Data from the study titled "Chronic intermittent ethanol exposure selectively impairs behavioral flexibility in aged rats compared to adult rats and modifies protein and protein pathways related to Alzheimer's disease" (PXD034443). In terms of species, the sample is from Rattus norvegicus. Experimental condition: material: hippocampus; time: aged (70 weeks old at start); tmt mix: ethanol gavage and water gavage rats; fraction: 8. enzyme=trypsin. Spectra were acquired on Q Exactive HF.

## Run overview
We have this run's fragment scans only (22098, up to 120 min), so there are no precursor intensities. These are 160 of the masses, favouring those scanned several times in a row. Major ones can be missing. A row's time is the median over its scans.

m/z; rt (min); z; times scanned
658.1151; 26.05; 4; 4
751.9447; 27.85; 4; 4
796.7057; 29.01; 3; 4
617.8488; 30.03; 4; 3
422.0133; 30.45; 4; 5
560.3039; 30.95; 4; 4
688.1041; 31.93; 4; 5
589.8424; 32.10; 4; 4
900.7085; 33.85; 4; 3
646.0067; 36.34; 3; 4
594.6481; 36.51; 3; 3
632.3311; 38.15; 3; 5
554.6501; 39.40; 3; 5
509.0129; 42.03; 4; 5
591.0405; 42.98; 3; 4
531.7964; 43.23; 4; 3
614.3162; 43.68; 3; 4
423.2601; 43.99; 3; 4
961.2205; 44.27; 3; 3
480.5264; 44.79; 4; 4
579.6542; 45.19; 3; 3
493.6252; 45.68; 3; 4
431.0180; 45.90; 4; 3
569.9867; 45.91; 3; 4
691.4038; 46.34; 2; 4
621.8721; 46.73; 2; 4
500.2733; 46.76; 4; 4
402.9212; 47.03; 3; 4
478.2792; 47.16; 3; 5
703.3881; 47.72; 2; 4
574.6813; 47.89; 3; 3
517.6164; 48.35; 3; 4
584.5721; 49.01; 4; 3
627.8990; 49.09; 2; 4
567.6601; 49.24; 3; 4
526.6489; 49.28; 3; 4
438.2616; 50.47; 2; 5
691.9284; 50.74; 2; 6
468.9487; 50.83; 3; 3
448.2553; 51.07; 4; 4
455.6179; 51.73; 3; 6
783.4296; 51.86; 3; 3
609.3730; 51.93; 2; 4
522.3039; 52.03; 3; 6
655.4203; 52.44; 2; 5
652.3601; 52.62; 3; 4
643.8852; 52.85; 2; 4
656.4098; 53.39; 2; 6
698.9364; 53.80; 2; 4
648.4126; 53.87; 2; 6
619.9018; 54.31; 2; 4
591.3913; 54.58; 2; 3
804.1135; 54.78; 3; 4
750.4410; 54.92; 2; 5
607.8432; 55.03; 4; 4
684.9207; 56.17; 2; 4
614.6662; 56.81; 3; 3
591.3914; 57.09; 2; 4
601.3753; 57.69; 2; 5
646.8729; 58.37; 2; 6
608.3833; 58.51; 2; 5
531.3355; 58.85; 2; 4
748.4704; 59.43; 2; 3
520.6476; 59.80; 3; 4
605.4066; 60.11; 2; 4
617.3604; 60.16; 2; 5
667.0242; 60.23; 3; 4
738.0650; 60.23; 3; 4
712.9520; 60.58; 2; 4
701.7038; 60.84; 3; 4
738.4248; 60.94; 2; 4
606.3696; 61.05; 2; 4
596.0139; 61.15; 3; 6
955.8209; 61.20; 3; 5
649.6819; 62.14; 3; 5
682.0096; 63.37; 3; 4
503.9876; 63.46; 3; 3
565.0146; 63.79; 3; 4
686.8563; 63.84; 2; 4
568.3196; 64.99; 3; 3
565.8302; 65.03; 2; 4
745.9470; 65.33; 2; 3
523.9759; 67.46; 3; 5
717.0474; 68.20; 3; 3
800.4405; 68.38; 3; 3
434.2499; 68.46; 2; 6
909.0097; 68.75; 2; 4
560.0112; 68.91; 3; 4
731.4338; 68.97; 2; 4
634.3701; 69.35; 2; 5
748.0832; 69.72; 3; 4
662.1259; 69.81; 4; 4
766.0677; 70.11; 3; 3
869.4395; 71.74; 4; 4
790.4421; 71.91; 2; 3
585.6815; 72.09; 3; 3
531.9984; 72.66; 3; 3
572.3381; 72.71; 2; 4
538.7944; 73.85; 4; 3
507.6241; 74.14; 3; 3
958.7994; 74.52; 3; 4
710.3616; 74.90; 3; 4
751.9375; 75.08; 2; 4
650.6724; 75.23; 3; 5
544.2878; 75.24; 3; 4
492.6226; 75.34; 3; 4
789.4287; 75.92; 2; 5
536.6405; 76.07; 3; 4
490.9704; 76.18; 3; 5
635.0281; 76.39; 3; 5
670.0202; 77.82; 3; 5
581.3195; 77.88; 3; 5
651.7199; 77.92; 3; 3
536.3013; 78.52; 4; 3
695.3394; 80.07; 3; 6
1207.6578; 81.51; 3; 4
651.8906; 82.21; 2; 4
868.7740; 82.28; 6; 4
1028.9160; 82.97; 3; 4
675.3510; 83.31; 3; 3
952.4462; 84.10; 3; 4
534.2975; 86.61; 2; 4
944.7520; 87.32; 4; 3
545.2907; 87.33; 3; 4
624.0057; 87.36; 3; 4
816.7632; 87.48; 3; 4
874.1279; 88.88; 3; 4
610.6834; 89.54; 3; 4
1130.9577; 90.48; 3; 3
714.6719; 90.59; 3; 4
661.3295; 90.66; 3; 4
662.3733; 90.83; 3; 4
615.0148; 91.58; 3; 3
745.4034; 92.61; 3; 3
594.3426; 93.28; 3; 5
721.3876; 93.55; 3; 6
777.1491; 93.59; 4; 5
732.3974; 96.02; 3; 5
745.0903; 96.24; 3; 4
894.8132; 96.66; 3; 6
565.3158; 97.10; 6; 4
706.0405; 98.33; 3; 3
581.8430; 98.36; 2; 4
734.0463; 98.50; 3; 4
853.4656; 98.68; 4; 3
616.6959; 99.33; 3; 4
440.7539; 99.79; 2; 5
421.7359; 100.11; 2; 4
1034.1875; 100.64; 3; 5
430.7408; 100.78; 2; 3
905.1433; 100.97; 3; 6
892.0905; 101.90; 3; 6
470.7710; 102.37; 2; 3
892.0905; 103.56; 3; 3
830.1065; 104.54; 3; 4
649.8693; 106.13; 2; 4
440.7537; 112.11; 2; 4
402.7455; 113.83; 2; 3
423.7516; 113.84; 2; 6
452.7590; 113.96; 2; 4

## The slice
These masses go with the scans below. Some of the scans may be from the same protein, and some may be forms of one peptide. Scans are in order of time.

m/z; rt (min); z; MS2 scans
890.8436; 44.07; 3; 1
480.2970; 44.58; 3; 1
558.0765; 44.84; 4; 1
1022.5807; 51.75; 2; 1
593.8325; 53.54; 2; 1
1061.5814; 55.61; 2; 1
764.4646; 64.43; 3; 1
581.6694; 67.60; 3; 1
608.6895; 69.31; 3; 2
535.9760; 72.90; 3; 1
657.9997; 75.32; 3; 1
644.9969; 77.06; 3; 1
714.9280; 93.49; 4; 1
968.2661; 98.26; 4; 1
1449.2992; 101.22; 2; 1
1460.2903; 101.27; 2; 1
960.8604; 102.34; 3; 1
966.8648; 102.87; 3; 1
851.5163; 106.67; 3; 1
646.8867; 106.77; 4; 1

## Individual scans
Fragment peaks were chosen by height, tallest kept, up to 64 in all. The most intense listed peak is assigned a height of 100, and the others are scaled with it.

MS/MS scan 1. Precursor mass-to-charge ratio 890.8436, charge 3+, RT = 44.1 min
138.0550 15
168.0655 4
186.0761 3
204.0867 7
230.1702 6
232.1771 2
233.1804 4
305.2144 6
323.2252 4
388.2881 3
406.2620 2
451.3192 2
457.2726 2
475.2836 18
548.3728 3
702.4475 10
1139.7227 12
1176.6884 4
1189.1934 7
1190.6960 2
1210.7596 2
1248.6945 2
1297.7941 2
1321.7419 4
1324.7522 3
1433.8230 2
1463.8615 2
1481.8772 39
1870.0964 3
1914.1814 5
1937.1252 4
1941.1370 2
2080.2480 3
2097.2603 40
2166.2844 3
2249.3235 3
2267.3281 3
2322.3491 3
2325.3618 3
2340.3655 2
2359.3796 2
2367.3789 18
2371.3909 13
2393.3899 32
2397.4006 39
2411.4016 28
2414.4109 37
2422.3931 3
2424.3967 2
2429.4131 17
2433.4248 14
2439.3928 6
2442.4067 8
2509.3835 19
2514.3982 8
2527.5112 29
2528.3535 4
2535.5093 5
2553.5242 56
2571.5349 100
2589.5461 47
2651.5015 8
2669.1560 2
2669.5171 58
Peak annotations: 305.2144 intact tag | 406.2620 b1 | 451.3192 y1 | 475.2836 b2-98 | 548.3728 y2 | 702.4475 y4 | 1139.7227 y8 | 1210.7596 y9 | 1297.7941 y10 | 1433.8230 b9-98 | 1463.8615 y12-18 | 1481.8772 y12 | 1914.1814 y13 | 2080.2480 y15-18
Putative IDs:
* [+304.2071]-TS[+79.9663]PSK[+304.2071]PSSAPALRPGPK[+304.2071] (good)
* [+304.2071]-TSPS[+79.9663]K[+304.2071]PSSAPALRPGPK[+304.2071] (speculative)
Too few site-determining ions to place the modification firmly.
Protein: Microtubule-associated protein 4 (Map4, Q5M7W5)

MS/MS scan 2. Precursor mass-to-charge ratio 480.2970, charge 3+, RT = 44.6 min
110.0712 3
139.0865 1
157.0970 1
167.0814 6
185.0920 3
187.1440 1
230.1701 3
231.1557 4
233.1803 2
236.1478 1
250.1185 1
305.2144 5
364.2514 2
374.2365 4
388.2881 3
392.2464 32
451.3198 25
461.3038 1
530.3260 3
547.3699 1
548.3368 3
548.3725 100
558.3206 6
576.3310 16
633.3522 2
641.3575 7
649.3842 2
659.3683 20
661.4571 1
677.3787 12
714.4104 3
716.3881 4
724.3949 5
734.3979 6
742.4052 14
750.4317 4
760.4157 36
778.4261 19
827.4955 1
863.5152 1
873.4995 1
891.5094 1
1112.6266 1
Peak annotations: 157.0970 internal PS-28 | 167.0814 internal PS-18 | 185.0920 internal PS | 305.2144 intact tag | 364.2514 a1 | 392.2464 b1 | 451.3198 y1 | 461.3038 a2 | 548.3368 a3 | 548.3725 y2 | 558.3206 b3-18 | 576.3310 b3 | 649.3842 a4 | 659.3683 b4-18 | 661.4571 y3 | 677.3787 b4 | 750.4317 a5 | 760.4157 b5-18 | 778.4261 b5 | 863.5152 a6 | 873.4995 b6-18 | 891.5094 b6
Putative IDs:
* [+304.2071]-SPSTTLPK[+304.2071] (firm)
Protein: Microtubule-associated protein 4 (Map4, Q5M7W5)

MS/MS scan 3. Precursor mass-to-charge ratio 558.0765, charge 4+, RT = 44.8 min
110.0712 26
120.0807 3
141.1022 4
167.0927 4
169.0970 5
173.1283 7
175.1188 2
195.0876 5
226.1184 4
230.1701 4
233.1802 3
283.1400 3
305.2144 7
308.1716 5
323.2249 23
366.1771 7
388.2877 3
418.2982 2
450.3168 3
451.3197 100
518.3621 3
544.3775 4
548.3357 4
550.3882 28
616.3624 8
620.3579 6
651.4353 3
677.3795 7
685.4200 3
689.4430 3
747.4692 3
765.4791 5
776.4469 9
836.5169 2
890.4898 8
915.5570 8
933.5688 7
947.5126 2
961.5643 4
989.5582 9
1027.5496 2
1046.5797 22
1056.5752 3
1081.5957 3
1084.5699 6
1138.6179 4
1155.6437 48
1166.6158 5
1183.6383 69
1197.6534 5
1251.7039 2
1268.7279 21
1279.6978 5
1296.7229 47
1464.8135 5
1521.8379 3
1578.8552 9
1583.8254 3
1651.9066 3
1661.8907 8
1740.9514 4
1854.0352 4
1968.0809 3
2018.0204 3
Peak annotations: 110.0712 Imm-H | 141.1022 internal PA-28 | 167.0927 internal GH-28 | 169.0970 internal PA | 195.0876 internal GH | 226.1184 internal PAG | 283.1400 internal PAGG | 305.2144 intact tag | 308.1716 internal GHL | 451.3197 y1 | 548.3357 b3 | 550.3882 y2 | 651.4353 y3 | 747.4692 y5-18 | 765.4791 y5 | 776.4469 b5 | 836.5169 y6 | 890.4898 b6 | 915.5570 y7-18 | 933.5688 y7 | 961.5643 a7 | 989.5582 b7 | 1046.5797 b8 | 1155.6437 a9 | 1166.6158 b9-17 | 1183.6383 b9 | 1268.7279 a10 | 1279.6978 b10-17 | 1296.7229 b10 | 1464.8135 b12 | 1521.8379 b13 | 1578.8552 b14 | 1661.8907 b15-18
Putative IDs:
* [+304.2071]-VGSLDNVGHLPAGGTVK[+304.2071] (firm)
Protein: Microtubule-associated protein 4 (Map4, Q5M7W5)

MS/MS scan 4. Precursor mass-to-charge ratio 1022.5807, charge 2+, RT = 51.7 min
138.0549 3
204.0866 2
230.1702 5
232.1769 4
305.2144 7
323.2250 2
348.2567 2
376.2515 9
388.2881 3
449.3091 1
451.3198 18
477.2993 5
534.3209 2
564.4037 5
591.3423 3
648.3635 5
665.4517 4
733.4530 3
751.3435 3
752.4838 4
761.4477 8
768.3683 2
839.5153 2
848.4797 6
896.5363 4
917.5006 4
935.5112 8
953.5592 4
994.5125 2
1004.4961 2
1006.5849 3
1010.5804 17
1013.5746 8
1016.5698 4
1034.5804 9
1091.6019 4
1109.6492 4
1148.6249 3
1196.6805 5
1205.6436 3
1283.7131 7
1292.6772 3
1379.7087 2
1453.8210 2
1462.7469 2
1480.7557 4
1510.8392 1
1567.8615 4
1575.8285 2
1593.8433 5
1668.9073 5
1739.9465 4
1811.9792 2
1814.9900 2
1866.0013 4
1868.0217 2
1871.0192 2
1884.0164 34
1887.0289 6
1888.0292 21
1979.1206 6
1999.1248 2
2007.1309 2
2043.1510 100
Peak annotations: 305.2144 intact tag | 348.2567 a1 | 376.2515 b1 | 449.3091 a2 | 451.3198 y1 | 477.2993 b2 | 534.3209 b3 | 564.4037 y2 | 591.3423 b4 | 648.3635 b5 | 665.4517 y3 | 733.4530 a6 | 752.4838 y4 | 761.4477 b6 | 839.5153 y5 | 848.4797 b7 | 896.5363 y6 | 917.5006 b8-18 | 935.5112 b8 | 953.5592 y7 | 1006.5849 a9 | 1010.5804 y8 | 1013.5746 precursor-18^2+ | 1016.5698 b9-18 | 1034.5804 b9 | 1091.6019 b10 | 1109.6492 y9 | 1148.6249 b11 | 1196.6805 y10 | 1205.6436 b12 | 1283.7131 y11 | 1292.6772 b13 | 1379.7087 b14 | 1453.8210 y13 | 1462.7469 b15-18 | 1480.7557 b15 | 1510.8392 y14 | 1567.8615 y15 | 1575.8285 b16-18 | 1593.8433 b16 | 1668.9073 y16
Putative IDs:
* [+304.2071]-ATGGGLSSVGGGSSTIK[+304.2071] (firm)
Protein: Keratin, type II cytoskeletal 6B (KRT6B, P04259, Homo sapiens) (or a close relative), a common contaminant

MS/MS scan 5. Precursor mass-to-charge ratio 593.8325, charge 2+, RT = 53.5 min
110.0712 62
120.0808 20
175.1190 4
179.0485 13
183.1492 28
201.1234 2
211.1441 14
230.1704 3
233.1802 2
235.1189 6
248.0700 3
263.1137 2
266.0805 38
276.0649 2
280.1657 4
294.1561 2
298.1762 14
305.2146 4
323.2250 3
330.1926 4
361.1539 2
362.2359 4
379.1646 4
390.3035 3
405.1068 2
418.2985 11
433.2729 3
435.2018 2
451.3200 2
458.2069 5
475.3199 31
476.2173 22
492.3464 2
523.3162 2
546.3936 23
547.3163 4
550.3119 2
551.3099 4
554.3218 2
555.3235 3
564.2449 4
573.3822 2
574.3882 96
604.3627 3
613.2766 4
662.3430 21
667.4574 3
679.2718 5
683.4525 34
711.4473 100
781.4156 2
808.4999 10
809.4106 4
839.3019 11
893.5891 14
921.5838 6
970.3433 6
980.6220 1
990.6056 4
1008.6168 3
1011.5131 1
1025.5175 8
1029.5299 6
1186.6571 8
Peak annotations: 110.0712 Imm-H | 179.0485 y1 | 183.1492 internal PL-28 | 201.1234 internal LS | 211.1441 internal PL | 235.1189 internal HP | 248.0700 y2-18 | 266.0805 y2 | 280.1657 internal PLS-18 | 294.1561 internal GVH | 298.1762 internal PLS | 305.2146 intact tag | 361.1539 y3-18 | 379.1646 y3 | 390.3035 a1 | 418.2985 b1 | 458.2069 y4-18 | 475.3199 b2 | 476.2173 y4 | 546.3936 a3 | 574.3882 b3 | 613.2766 y5 | 683.4525 a4 | 711.4473 b4 | 808.4999 b5 | 893.5891 a6 | 921.5838 b6 | 980.6220 a7 | 990.6056 b7-18 | 1008.6168 b7 | 1186.6571 precursor
Putative IDs:
* [+304.2071]-LGVHPLSC[+57.0215] (firm)
Protein: L-lactate dehydrogenase A chain (Ldha, P04642)

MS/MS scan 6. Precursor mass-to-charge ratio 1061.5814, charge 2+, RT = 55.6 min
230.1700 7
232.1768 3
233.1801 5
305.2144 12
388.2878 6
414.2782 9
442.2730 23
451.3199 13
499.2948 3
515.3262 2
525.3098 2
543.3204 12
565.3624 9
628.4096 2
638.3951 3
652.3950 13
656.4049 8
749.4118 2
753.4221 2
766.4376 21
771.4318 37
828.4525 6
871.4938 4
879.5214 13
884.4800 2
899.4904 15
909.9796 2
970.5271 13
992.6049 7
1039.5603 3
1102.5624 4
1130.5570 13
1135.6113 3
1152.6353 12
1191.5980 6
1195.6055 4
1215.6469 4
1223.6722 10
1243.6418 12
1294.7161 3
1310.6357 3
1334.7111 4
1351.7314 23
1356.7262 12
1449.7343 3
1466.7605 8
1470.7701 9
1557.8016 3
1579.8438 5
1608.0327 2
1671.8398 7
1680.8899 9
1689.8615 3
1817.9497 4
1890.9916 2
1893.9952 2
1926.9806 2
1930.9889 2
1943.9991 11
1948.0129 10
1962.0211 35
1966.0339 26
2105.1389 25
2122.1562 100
Peak annotations: 305.2144 intact tag | 414.2782 a1 | 442.2730 b1 | 451.3199 y1 | 515.3262 a2 | 525.3098 b2-18 | 543.3204 b2 | 565.3624 y2 | 628.4096 a3 | 638.3951 b3-18 | 652.3950 y3 | 656.4049 b3 | 749.4118 y4-17 | 753.4221 b4-18 | 766.4376 y4 | 771.4318 b4 | 828.4525 b5 | 871.4938 a6 | 879.5214 y5 | 899.4904 b6 | 970.5271 b7 | 992.6049 y6 | 1102.5624 a8 | 1130.5570 b8 | 1135.6113 y7-17 | 1152.6353 y7 | 1215.6469 a9 | 1223.6722 y8 | 1243.6418 b9 | 1294.7161 y9 | 1334.7111 y10-17 | 1351.7314 y10 | 1356.7262 b10 | 1449.7343 y11-17 | 1466.7605 y11 | 1470.7701 b11 | 1557.8016 b12 | 1579.8438 y12 | 1671.8398 b13 | 1680.8899 y13 | 2122.1562 precursor
Putative IDs:
* [+304.2071]-HTLDGAAC[+57.0215]LLNSNK[+304.2071] (firm)
Protein: MOB-like protein phocein (Mob4, Q9QYW3)

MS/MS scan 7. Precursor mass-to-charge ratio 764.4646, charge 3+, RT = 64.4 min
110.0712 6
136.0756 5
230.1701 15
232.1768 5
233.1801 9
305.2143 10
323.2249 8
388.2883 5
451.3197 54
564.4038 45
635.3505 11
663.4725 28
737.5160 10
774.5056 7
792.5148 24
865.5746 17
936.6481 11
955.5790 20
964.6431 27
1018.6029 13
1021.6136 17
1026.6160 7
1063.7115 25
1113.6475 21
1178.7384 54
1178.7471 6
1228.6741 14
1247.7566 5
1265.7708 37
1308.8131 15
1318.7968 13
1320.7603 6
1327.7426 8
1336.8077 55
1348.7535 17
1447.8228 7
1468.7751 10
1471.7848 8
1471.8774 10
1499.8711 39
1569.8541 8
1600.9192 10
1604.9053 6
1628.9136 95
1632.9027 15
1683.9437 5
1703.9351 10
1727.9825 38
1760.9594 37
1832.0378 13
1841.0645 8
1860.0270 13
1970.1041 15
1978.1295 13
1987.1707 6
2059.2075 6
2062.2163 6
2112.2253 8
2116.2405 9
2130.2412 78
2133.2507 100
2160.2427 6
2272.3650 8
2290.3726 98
Peak annotations: 136.0756 Imm-Y | 305.2143 intact tag | 451.3197 y1 | 564.4038 y2 | 663.4725 y3 | 737.5160 b1 | 774.5056 y4-18 | 792.5148 y4 | 865.5746 b2 | 936.6481 a3 | 955.5790 y5 | 964.6431 b3 | 1026.6160 y6 | 1063.7115 b4 | 1113.6475 y7 | 1178.7384 b5 | 1228.6741 y8 | 1247.7566 b6-18 | 1265.7708 b6 | 1308.8131 a7 | 1318.7968 b7-18 | 1327.7426 y9 | 1336.8077 b7 | 1471.8774 a8 | 1499.8711 b8 | 1600.9192 a9 | 1628.9136 b9 | 1727.9825 b10 | 1841.0645 b11
Putative IDs:
* [+304.2071]-K[+304.2071]QVVDSAYEVIK[+304.2071] (firm)
Protein: L-lactate dehydrogenase A chain (Ldha, P04642)

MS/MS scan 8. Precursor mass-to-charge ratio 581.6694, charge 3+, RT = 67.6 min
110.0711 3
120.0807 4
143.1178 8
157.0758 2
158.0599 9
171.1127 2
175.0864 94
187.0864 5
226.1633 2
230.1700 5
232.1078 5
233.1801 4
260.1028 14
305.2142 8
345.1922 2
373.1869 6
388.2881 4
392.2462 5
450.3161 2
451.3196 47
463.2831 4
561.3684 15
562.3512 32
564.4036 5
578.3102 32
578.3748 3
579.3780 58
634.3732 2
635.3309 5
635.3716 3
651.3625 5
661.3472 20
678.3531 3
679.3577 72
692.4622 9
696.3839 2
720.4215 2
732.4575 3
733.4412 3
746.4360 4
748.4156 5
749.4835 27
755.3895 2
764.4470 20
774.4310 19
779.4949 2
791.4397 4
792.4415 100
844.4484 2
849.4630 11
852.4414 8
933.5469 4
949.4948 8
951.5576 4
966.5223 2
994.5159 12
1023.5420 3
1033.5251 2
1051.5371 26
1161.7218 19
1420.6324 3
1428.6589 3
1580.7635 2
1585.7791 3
Peak annotations: 143.1178 internal GI-28 | 171.1127 internal GI | 226.1633 y1^2+ | 232.1078 internal W[+15.9949]G-28 | 260.1028 internal W[+15.9949]G | 305.2142 intact tag | 373.1869 internal LW[+15.9949]G | 392.2462 b1 | 451.3196 y1 | 463.2831 b2 | 561.3684 y2-18 | 562.3512 y2-17 | 578.3102 b3 | 579.3780 y2 | 651.3625 a4 | 661.3472 b4-18 | 679.3577 b4 | 692.4622 y3 | 732.4575 y4-17 | 749.4835 y4 | 764.4470 a5 | 774.4310 b5-18 | 792.4415 b5 | 951.5576 y5 | 966.5223 a6 | 994.5159 b6 | 1023.5420 a7 | 1033.5251 b7-18 | 1051.5371 b7
Putative IDs:
* [+304.2071]-SADTLW[+15.9949]GIQK[+304.2071] (good)
Protein: L-lactate dehydrogenase A chain (Ldha, P04642)

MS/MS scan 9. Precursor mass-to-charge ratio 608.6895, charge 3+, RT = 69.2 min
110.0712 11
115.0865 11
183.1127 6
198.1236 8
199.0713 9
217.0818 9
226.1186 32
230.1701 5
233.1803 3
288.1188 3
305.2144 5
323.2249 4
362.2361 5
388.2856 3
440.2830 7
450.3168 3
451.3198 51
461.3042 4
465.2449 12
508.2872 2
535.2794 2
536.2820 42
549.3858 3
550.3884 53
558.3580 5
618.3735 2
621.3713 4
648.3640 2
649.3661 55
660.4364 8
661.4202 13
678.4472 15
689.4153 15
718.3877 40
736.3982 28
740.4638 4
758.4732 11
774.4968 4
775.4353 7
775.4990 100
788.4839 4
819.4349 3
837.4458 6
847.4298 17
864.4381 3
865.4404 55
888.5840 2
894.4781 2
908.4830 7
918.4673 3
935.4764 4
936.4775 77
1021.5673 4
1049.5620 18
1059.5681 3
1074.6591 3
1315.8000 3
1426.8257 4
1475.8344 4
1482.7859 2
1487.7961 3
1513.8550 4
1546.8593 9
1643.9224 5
Peak annotations: 198.1236 internal PQ-28 | 199.0713 internal SE-18 | 217.0818 internal SE | 226.1186 internal PQ | 288.1188 internal SEA | 305.2144 intact tag | 451.3198 y1 | 465.2449 b1 | 508.2872 a2 | 536.2820 b2 | 550.3884 y2 | 621.3713 a3 | 649.3661 b3 | 660.4364 y3-18 | 661.4202 y3-17 | 678.4472 y3 | 718.3877 b4-18 | 736.3982 b4 | 758.4732 y4-17 | 775.4990 y4 | 837.4458 a5 | 847.4298 b5-18 | 865.4404 b5 | 888.5840 y5 | 908.4830 a6 | 918.4673 b6-18 | 936.4775 b6 | 1021.5673 a7 | 1049.5620 b7
Putative IDs:
* [+304.2071]-C[+57.0215]ALSEALPQVK[+304.2071] (firm)
Protein: Outer kinetochore KNL1 complex subunit ZWINT (Zwint, Q8VIL3)

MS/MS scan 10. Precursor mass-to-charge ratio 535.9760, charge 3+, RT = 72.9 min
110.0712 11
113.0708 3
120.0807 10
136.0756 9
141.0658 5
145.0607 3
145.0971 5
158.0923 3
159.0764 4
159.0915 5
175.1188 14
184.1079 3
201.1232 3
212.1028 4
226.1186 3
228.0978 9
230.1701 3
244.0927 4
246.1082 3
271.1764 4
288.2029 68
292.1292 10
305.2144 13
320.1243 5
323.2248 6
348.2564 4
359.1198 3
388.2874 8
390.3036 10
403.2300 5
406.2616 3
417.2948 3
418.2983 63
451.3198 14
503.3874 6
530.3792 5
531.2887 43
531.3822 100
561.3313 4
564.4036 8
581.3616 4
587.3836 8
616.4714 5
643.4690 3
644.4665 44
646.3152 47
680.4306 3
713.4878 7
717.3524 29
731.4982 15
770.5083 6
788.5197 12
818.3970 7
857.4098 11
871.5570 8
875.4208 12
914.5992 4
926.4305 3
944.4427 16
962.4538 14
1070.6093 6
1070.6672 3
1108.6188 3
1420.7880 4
Peak annotations: 141.0658 internal GT-18 | 145.0607 internal SG | 158.0923 y1-17 | 159.0764 internal GT | 175.1188 y1 | 201.1232 internal LS | 228.0978 internal SGT-18 | 244.0927 internal ADG | 246.1082 internal SGT | 271.1764 y2-17 | 288.2029 y2 | 305.2144 intact tag | 359.1198 internal DGAD | 390.3036 a1 | 403.2300 y3 | 418.2983 b1 | 503.3874 a2 | 531.2887 y5 | 531.3822 b2 | 616.4714 a3 | 644.4665 b3 | 646.3152 y6 | 713.4878 b4-18 | 717.3524 y7 | 731.4982 b4 | 770.5083 b5-18 | 788.5197 b5 | 818.3970 y8 | 857.4098 y9-18 | 871.5570 b6-18 | 875.4208 y9 | 944.4427 y10-18 | 962.4538 y10
Putative IDs:
* [+304.2071]-LLLSGTADGADLR (firm)
Protein: Ankyrin repeat domain-containing protein 17 (Ankrd17, A0A8I6AAR9)

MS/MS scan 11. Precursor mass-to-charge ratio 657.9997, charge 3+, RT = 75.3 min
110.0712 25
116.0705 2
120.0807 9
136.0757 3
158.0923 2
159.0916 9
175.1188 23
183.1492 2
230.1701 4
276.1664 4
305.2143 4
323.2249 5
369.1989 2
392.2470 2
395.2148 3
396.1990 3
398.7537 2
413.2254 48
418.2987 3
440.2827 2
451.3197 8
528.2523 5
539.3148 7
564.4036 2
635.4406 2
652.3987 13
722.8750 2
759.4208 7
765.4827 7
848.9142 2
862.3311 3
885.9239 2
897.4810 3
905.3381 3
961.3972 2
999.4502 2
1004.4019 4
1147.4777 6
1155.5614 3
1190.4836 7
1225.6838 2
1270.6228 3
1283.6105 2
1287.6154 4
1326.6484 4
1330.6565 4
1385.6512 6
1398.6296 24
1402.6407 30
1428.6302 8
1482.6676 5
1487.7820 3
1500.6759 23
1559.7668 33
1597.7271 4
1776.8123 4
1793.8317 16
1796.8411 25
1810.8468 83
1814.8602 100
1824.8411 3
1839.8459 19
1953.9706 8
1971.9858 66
Peak annotations: 110.0712 Imm-H | 120.0807 Imm-F | 158.0923 y1-17 | 159.0916 Imm-W | 175.1188 y1 | 276.1664 y2 | 305.2143 intact tag | 392.2470 b1 | 395.2148 y3-18 | 396.1990 y3-17 | 413.2254 y3 | 528.2523 y4 | 539.3148 b2 | 652.3987 b3 | 765.4827 b4 | 848.9142 b11^2+ | 905.3381 y7-17 | 1004.4019 y8-17 | 1190.4836 y9-17 | 1559.7668 b10 | 1971.9858 precursor
Putative IDs:
* [+304.2071]-SFLIWVNEEDHTR with a sodium ion in place of a proton (+21.982 Da) (unlocalised) (good)
Protein: Creatine kinase U-type, mitochondrial (Ckmt1, P25809)

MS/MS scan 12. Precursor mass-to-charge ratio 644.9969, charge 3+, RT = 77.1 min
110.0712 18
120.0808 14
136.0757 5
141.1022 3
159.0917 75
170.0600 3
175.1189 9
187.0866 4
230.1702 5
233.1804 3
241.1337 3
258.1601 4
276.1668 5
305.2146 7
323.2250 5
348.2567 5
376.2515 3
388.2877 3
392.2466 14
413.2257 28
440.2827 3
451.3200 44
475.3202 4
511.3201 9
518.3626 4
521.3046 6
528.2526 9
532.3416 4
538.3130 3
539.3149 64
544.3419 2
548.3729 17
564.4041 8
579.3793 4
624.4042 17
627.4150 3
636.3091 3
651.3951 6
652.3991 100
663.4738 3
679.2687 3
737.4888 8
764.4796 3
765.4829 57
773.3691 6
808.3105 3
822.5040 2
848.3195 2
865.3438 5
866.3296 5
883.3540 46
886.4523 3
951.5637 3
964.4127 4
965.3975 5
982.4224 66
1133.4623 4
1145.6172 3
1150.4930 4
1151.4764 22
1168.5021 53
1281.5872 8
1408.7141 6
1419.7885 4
Compared with scan 11, the neutral mass is about 39.01 Da lighter. The peaks in common include that scan's b1, b2, b3, b4, y1, y2, y3 and y4.
Peak annotations: 110.0712 Imm-H | 120.0808 Imm-F | 159.0917 Imm-W | 175.1189 y1 | 276.1668 y2 | 305.2146 intact tag | 392.2466 b1 | 413.2257 y3 | 511.3201 a2 | 521.3046 b2-18 | 528.2526 y4 | 539.3149 b2 | 624.4042 a3 | 652.3991 b3 | 737.4888 a4 | 765.4829 b4 | 865.3438 y7-18 | 866.3296 y7-17 | 883.3540 y7 | 951.5637 b5 | 964.4127 y8-18 | 965.3975 y8-17 | 982.4224 y8 | 1150.4930 y9-18 | 1151.4764 y9-17 | 1168.5021 y9 | 1281.5872 y10
Putative IDs:
* [+304.2071]-SFLIWVN[-17.0265]EEDHTR (fair)
Protein: Creatine kinase U-type, mitochondrial (Ckmt1, P25809), if the peptide is right

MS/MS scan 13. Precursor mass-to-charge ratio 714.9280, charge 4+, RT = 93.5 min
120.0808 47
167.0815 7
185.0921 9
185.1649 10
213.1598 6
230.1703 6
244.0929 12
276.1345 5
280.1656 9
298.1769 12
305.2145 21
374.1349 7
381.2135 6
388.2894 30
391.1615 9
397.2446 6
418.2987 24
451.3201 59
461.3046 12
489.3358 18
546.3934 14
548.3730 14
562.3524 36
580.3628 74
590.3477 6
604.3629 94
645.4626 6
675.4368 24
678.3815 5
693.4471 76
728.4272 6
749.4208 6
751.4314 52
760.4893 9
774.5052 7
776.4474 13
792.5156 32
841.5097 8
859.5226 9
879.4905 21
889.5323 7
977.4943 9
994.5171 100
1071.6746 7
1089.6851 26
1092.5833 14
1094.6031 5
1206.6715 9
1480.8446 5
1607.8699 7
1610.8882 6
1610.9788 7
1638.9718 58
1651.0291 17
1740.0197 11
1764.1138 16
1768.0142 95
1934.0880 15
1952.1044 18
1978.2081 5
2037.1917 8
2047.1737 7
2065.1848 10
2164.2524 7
Peak annotations: 120.0808 Imm-F | 167.0815 internal PS-18 | 185.0921 internal PS | 185.1649 internal VL-28 | 213.1598 internal VL | 244.0929 internal QD | 276.1345 internal FQ | 280.1656 internal PSI-18 | 298.1769 internal PSI | 305.2145 intact tag | 391.1615 internal DFQ | 397.2446 internal PSIV | 418.2987 b1 | 451.3201 y1 | 489.3358 b2 | 546.3934 internal LK[+304.2071] | 562.3524 y2-18 | 580.3628 y2 | 604.3629 b3 | 645.4626 internal VLK[+304.2071] | 675.4368 y3-18 | 693.4471 y3 | 751.4314 b4 | 760.4893 internal DVLK[+304.2071] | 774.5052 y4-18 | 792.5156 y4 | 879.4905 b5 | 977.4943 b6-17 | 994.5171 b6 | 1071.6746 y7-18 | 1089.6851 y7 | 1206.6715 b8 | 1610.9788 a9 | 1638.9718 b9 | 1651.0291 y9 | 1740.0197 a10 | 1764.1138 y10 | 1768.0142 b10 | 1934.0880 b12-18 | 1952.1044 b12 | 1978.2081 y12 | 2037.1917 a13 | 2047.1737 b13-18 | 2065.1848 b13 | 2164.2524 b14
Putative IDs:
* [+304.2071]-IADFQDVLK[+304.2071]EPSIVLEK[+304.2071] (firm)
Protein: TBC1 domain family, member 13 (Tbc1d13, A0ABK0LAM5)

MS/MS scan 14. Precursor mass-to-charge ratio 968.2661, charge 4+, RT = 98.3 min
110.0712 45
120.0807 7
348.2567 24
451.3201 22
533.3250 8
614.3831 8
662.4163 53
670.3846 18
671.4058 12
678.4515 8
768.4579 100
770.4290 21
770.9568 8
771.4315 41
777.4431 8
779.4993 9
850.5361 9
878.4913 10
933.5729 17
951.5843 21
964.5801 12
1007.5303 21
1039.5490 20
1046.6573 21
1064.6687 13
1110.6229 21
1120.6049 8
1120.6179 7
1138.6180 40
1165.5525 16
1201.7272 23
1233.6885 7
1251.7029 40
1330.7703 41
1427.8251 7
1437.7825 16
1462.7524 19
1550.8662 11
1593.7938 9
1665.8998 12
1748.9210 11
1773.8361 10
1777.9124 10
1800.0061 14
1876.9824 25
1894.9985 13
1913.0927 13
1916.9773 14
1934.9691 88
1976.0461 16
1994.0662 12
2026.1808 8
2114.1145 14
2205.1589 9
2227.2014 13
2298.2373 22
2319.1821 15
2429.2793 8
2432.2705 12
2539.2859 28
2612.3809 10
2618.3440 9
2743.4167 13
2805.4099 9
Peak annotations: 110.0712 Imm-H | 120.0807 Imm-F | 451.3201 y1 | 662.4163 y3 | 678.4515 b3 | 770.9568 b11^2+ | 777.4431 y4 | 779.4993 b4 | 850.5361 b5 | 878.4913 y5 | 933.5729 b6-18 | 951.5843 b6 | 1007.5303 y6 | 1046.6573 b7-18 | 1064.6687 b7 | 1120.6179 y7 | 1201.7272 b8 | 1330.7703 b9 | 1427.8251 b10 | 1800.0061 b13 | 1913.0927 b14 | 2026.1808 b15
Putative IDs:
* [+304.2071]-LFLTATLHEPIMQLLVEDEDHLETDPNK[+304.2071] (firm)
Protein: GTPase activating protein and VPS9 domains 1 (Gapvd1, A0A8I5Y674)

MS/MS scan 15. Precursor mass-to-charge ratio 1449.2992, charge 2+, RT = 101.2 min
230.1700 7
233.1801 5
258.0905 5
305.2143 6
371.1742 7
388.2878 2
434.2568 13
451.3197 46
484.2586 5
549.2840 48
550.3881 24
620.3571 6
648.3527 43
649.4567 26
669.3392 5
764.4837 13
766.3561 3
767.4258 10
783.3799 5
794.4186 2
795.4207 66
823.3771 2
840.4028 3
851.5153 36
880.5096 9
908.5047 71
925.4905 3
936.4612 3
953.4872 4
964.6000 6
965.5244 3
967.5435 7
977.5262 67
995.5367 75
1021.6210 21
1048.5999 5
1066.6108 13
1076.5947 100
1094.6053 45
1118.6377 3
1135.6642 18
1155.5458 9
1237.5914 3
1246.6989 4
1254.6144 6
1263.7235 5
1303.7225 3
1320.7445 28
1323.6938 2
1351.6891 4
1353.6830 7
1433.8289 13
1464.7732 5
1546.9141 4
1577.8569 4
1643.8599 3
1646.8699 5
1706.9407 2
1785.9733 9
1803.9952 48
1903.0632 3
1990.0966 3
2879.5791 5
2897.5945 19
Peak annotations: 258.0905 internal PC[+57.0215] | 305.2143 intact tag | 371.1742 internal PC[+57.0215]I | 434.2568 b1 | 451.3197 y1 | 484.2586 internal PC[+57.0215]IL | 549.2840 b2 | 550.3881 y2 | 620.3571 a3 | 648.3527 b3 | 649.4567 y3 | 669.3392 internal PC[+57.0215]ILGQ | 764.4837 y4 | 767.4258 a4 | 795.4207 b4 | 851.5153 y5 | 880.5096 a5 | 908.5047 b5 | 964.6000 y6 | 967.5435 a6 | 977.5262 b6-18 | 995.5367 b6 | 1021.6210 y7 | 1066.6108 a7 | 1076.5947 b7-18 | 1094.6053 b7 | 1118.6377 y8-17 | 1135.6642 y8 | 1246.6989 y9-17 | 1263.7235 y9 | 1303.7225 y10-17 | 1320.7445 y10 | 1323.6938 a9 | 1351.6891 b9 | 1433.8289 y11 | 1464.7732 b10 | 1546.9141 y12 | 1577.8569 b11 | 1706.9407 y13 | 1785.9733 y14-18 | 1803.9952 y14 | 1903.0632 y15 | 1990.0966 y16 | 2897.5945 precursor
Putative IDs:
* [+304.2071]-EDVFLSVPC[+57.0215]ILGQNGISDVVK[+304.2071] (firm)
Protein: L-lactate dehydrogenase A chain (Ldha, P04642)

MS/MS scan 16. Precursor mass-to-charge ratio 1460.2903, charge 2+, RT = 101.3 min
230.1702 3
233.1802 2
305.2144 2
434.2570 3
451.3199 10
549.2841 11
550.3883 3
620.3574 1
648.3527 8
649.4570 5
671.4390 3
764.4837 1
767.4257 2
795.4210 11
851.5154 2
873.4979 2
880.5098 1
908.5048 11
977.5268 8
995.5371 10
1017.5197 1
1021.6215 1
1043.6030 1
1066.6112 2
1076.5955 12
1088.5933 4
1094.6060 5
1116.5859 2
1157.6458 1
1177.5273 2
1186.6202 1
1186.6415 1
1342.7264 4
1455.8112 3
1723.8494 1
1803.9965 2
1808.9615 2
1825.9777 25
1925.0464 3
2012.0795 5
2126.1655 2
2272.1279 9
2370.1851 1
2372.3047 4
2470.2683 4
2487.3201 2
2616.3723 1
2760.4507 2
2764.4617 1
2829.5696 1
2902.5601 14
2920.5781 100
Against scan 15, the neutral mass is about 21.98 Da heavier. Recurring here: scan 15's b3, b4, b5, b6, b7, y1, y2 and y3. Shifted by that mass: that scan's y5 to 873.4979, y7 to 1043.6030, y8 to 1157.6458, y10 to 1342.7264, y11 to 1455.8112.
Peak annotations: 305.2144 intact tag | 434.2570 b1 | 451.3199 y1 | 549.2841 b2 | 550.3883 y2 | 620.3574 a3 | 648.3527 b3 | 649.4570 y3 | 767.4257 a4 | 795.4210 b4 | 873.4979 y5 | 880.5098 a5 | 908.5048 b5 | 977.5268 b6-18 | 995.5371 b6 | 1043.6030 y7 | 1066.6112 a7 | 1076.5955 b7-18 | 1094.6060 b7 | 1157.6458 y8 | 1342.7264 y10 | 1455.8112 y11 | 1808.9615 y14-17 | 1825.9777 y14 | 1925.0464 y15 | 2012.0795 y16 | 2370.1851 b19
Putative IDs:
* [+304.2071]-EDVFLSVPC[+57.0215]ILGQNGISDVVK[+304.2071] plus a sodium ion in place of a proton (+21.982 Da), site not determined (good)
Protein: L-lactate dehydrogenase A chain (Ldha, P04642)

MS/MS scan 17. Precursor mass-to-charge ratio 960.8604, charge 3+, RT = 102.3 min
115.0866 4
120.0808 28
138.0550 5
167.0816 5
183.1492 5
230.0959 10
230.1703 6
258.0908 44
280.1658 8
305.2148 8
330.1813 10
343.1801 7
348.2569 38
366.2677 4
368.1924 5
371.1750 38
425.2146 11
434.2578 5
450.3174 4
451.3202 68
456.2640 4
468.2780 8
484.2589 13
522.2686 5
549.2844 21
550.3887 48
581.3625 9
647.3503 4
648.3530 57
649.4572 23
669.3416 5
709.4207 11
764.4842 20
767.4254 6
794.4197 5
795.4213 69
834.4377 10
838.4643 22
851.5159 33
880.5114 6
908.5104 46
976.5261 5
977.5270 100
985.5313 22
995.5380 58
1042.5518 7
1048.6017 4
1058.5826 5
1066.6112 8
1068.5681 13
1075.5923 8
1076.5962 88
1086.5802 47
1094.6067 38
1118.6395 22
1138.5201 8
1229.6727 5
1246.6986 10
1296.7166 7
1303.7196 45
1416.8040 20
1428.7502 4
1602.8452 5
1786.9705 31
Relative to scan 15, the neutral mass is about 17.02 Da lighter. Shared peaks include scan 15's b5, b6, b7, y1, y2, y3, y4 and y5. Moved by the same mass: scan 15's y8 to 1118.6395, y9 to 1246.6986, y10 to 1303.7196, y11 to 1416.8040, y14 to 1786.9705.
Peak annotations: 120.0808 Imm-F | 230.0959 internal PC[+57.0215]-28 | 258.0908 internal PC[+57.0215] | 305.2148 intact tag | 371.1750 internal PC[+57.0215]I | 434.2578 b1 | 451.3202 y1 | 484.2589 internal PC[+57.0215]IL | 549.2844 b2 | 550.3887 y2 | 648.3530 b3 | 649.4572 y3 | 669.3416 internal PC[+57.0215]ILGQ | 764.4842 y4 | 767.4254 a4 | 795.4213 b4 | 851.5159 y5 | 880.5114 a5 | 908.5104 b5 | 977.5270 b6-18 | 995.5380 b6 | 1066.6112 a7 | 1076.5962 b7-18 | 1094.6067 b7 | 1118.6395 y8 | 1229.6727 y9-17 | 1246.6986 y9 | 1303.7196 y10 | 1416.8040 y11 | 1786.9705 y14
Putative IDs:
* [+304.2071]-EDVFLSVPC[+57.0215]ILGQN[-17.0265]GISDVVK[+304.2071] (fair)
* [+304.2071]-EDVFLSVPC[+57.0215]ILGQ[-17.0265]NGISDVVK[+304.2071] (speculative)
Too few site-determining ions to place the modification firmly.
Protein: L-lactate dehydrogenase A chain (Ldha, P04642), if the peptide is right

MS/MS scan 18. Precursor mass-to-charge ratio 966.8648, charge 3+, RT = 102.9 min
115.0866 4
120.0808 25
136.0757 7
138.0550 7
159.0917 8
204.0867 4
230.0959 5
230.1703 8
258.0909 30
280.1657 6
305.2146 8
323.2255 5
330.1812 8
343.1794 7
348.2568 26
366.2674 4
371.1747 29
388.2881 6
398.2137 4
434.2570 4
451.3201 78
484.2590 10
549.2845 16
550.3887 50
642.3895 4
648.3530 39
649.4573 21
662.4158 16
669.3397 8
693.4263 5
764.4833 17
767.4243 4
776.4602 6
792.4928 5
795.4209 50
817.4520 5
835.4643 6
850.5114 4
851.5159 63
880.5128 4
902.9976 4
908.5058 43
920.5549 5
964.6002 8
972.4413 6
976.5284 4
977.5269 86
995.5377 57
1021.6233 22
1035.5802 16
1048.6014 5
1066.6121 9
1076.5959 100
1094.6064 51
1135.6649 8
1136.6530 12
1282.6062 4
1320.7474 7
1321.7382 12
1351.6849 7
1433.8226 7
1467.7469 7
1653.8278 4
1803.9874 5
Compared with scan 15, this peptide measures about 0.99 Da heavier. Shared peaks include scan 15's b9, y1, y2, y3, y4, y5, y6 and y7. Shifted by that mass: that scan's y8 to 1136.6530, y10 to 1321.7382.
Peak annotations: 120.0808 Imm-F | 230.0959 internal PC[+57.0215]-28 | 258.0909 internal PC[+57.0215] | 305.2146 intact tag | 371.1747 internal PC[+57.0215]I | 434.2570 b1 | 451.3201 y1 | 484.2590 internal PC[+57.0215]IL | 549.2845 b2 | 550.3887 y2 | 648.3530 b3 | 649.4573 y3 | 669.3397 internal PC[+57.0215]ILGQ | 764.4833 y4 | 767.4243 a4 | 795.4209 b4 | 851.5159 y5 | 880.5128 a5 | 902.9976 y14^2+ | 908.5058 b5 | 964.6002 y6 | 977.5269 b6-18 | 995.5377 b6 | 1021.6233 y7 | 1066.6121 a7 | 1076.5959 b7-18 | 1094.6064 b7 | 1136.6530 y8 | 1321.7382 y10 | 1351.6849 b9
Putative IDs:
* [+304.2071]-EDVFLSVPC[+57.0215]ILGQN[+0.9840]GISDVVK[+304.2071] (good)
Protein: L-lactate dehydrogenase A chain (Ldha, P04642)

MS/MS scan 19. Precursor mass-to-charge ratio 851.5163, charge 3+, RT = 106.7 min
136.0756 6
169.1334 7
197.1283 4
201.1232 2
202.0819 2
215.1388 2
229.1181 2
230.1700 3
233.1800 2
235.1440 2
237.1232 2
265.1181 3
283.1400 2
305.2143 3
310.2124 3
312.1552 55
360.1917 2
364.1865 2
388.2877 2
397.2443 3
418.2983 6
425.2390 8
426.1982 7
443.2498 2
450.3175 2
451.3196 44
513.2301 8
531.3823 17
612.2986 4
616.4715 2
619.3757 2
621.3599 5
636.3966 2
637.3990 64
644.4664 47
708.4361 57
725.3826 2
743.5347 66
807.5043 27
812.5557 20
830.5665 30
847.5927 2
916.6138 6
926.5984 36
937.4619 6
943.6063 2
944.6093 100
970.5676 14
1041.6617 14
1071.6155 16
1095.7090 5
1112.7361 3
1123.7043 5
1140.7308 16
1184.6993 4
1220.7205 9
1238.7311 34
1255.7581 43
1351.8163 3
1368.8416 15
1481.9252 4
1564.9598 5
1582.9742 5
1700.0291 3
Peak annotations: 136.0756 Imm-Y | 169.1334 internal PV-28 | 197.1283 internal PV | 201.1232 internal DI-28 | 202.0819 internal SN | 215.1388 internal LT | 229.1181 internal DI | 237.1232 internal TY-28 | 265.1181 internal TY | 305.2143 intact tag | 312.1552 internal PVD | 364.1865 internal TYV | 418.2983 b1 | 425.2390 internal PVDI | 426.1982 internal NPVD | 443.2498 internal DILT | 451.3196 y1 | 531.3823 b2 | 616.4715 a3 | 637.3990 y2 | 644.4664 b3 | 708.4361 y3 | 743.5347 b4 | 807.5043 y4 | 812.5557 b5-18 | 830.5665 b5 | 916.6138 a6 | 926.5984 b6-18 | 944.6093 b6 | 970.5676 y5 | 1041.6617 b7 | 1071.6155 y6 | 1112.7361 a8 | 1123.7043 b8-17 | 1140.7308 b8 | 1184.6993 y7 | 1238.7311 b9-17 | 1255.7581 b9 | 1351.8163 b10-17 | 1368.8416 b10 | 1481.9252 b11 | 1564.9598 b12-18 | 1582.9742 b12
Putative IDs:
* [+304.2071]-LLIVSNPVDILTYVAWK[+304.2071] (good)
* [+304.2071]-IIIVSNPVDILTYVAWK[+304.2071] (speculative)
These differ only by I and L, which have the same mass.
Protein: L-lactate dehydrogenase A chain (Ldha, P04642)

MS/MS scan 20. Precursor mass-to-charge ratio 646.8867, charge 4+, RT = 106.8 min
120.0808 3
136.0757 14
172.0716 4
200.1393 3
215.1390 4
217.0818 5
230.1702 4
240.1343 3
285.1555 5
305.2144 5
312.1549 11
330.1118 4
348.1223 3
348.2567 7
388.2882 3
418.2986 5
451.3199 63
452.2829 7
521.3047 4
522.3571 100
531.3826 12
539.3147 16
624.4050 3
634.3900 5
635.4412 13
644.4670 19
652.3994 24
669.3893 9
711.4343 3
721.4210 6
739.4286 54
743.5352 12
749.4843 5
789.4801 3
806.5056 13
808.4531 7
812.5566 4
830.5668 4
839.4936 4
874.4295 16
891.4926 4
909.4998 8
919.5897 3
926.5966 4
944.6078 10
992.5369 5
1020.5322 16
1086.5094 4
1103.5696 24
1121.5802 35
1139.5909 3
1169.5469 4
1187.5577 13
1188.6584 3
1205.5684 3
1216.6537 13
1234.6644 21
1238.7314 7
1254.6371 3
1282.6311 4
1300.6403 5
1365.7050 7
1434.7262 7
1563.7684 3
Relative to scan 19, the neutral mass is about 31.99 Da heavier. Shared peaks include scan 19's b1, b2, b3, b4, b5, b6 and y1. Shifted by that mass: that scan's y2 to 669.3893, y4 to 839.4936.
Peak annotations: 136.0757 Imm-Y | 305.2144 intact tag | 312.1549 internal PVD | 418.2986 b1 | 451.3199 y1 | 531.3826 b2 | 644.4670 b3 | 669.3893 y2 | 743.5352 b4 | 812.5566 b5-18 | 830.5668 b5 | 839.4936 y4 | 926.5966 b6-18 | 944.6078 b6 | 1238.7314 b9-17
Putative IDs:
* [+304.2071]-LLIVSNPVDILTYVAW[+31.9898]K[+304.2071] (fair)
* [+304.2071]-IIIVSNPVDILTYVAW[+31.9898]K[+304.2071] (speculative)
These differ only by I and L, which have the same mass.
Protein: L-lactate dehydrogenase A chain (Ldha, P04642)

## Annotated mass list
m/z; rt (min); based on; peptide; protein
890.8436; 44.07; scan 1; [+304.2071]-TS[+79.9663]PSK[+304.2071]PSSAPALRPGPK[+304.2071] (site uncertain); Map4
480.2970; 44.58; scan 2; [+304.2071]-SPSTTLPK[+304.2071]; Map4
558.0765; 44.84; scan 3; [+304.2071]-VGSLDNVGHLPAGGTVK[+304.2071]; Map4
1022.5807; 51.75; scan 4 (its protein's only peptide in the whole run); [+304.2071]-ATGGGLSSVGGGSSTIK[+304.2071]; KRT6B of Homo sapiens (or a close relative), a contaminant (rests on one peptide)
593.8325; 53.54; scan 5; [+304.2071]-LGVHPLSC[+57.0215]; Ldha
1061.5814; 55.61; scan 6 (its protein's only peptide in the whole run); [+304.2071]-HTLDGAAC[+57.0215]LLNSNK[+304.2071]; Mob4 (rests on one peptide)
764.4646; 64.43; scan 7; [+304.2071]-K[+304.2071]QVVDSAYEVIK[+304.2071]; Ldha
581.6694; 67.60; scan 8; [+304.2071]-SADTLW[+15.9949]GIQK[+304.2071]; Ldha
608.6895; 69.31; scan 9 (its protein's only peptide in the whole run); [+304.2071]-C[+57.0215]ALSEALPQVK[+304.2071]; Zwint (rests on one peptide)
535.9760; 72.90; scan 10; [+304.2071]-LLLSGTADGADLR; Ankrd17
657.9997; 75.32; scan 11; [+304.2071]-SFLIWVNEEDHTR + a sodium ion in place of a proton (+21.982 Da) (site open); Ckmt1
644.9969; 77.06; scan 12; [+304.2071]-SFLIWVN[-17.0265]EEDHTR (uncertain); Ckmt1, if the peptide is right
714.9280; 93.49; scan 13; [+304.2071]-IADFQDVLK[+304.2071]EPSIVLEK[+304.2071]; Tbc1d13
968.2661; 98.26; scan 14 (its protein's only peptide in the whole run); [+304.2071]-LFLTATLHEPIMQLLVEDEDHLETDPNK[+304.2071]; Gapvd1 (rests on one peptide)
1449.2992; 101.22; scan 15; [+304.2071]-EDVFLSVPC[+57.0215]ILGQNGISDVVK[+304.2071]; Ldha
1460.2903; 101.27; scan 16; [+304.2071]-EDVFLSVPC[+57.0215]ILGQNGISDVVK[+304.2071] plus a sodium ion in place of a proton (+21.982 Da), site not determined; Ldha
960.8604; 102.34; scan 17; [+304.2071]-EDVFLSVPC[+57.0215]ILGQN[-17.0265]GISDVVK[+304.2071] (uncertain); Ldha, if the peptide is right
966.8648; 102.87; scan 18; [+304.2071]-EDVFLSVPC[+57.0215]ILGQN[+0.9840]GISDVVK[+304.2071]; Ldha
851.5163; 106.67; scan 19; [+304.2071]-LLIVSNPVDILTYVAWK[+304.2071]; Ldha
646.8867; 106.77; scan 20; [+304.2071]-LLIVSNPVDILTYVAW[+31.9898]K[+304.2071] (I or L uncertain); Ldha

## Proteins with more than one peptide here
- Scans 1, 2 and 3: 3 peptides of Microtubule-associated protein 4 (Map4, Q5M7W5). These scans cover residues 760-776, 799-806 and 976-992 of its 1057 residues.
- Scans 5, 7, 8, 15, 16, 18, 19 and 20: 5 peptides of L-lactate dehydrogenase A chain (Ldha, P04642). These scans cover residues 133-149, 178-185, 232-243, 285-305 and 319-328 of its 332 residues. Scan 17 may belong here too.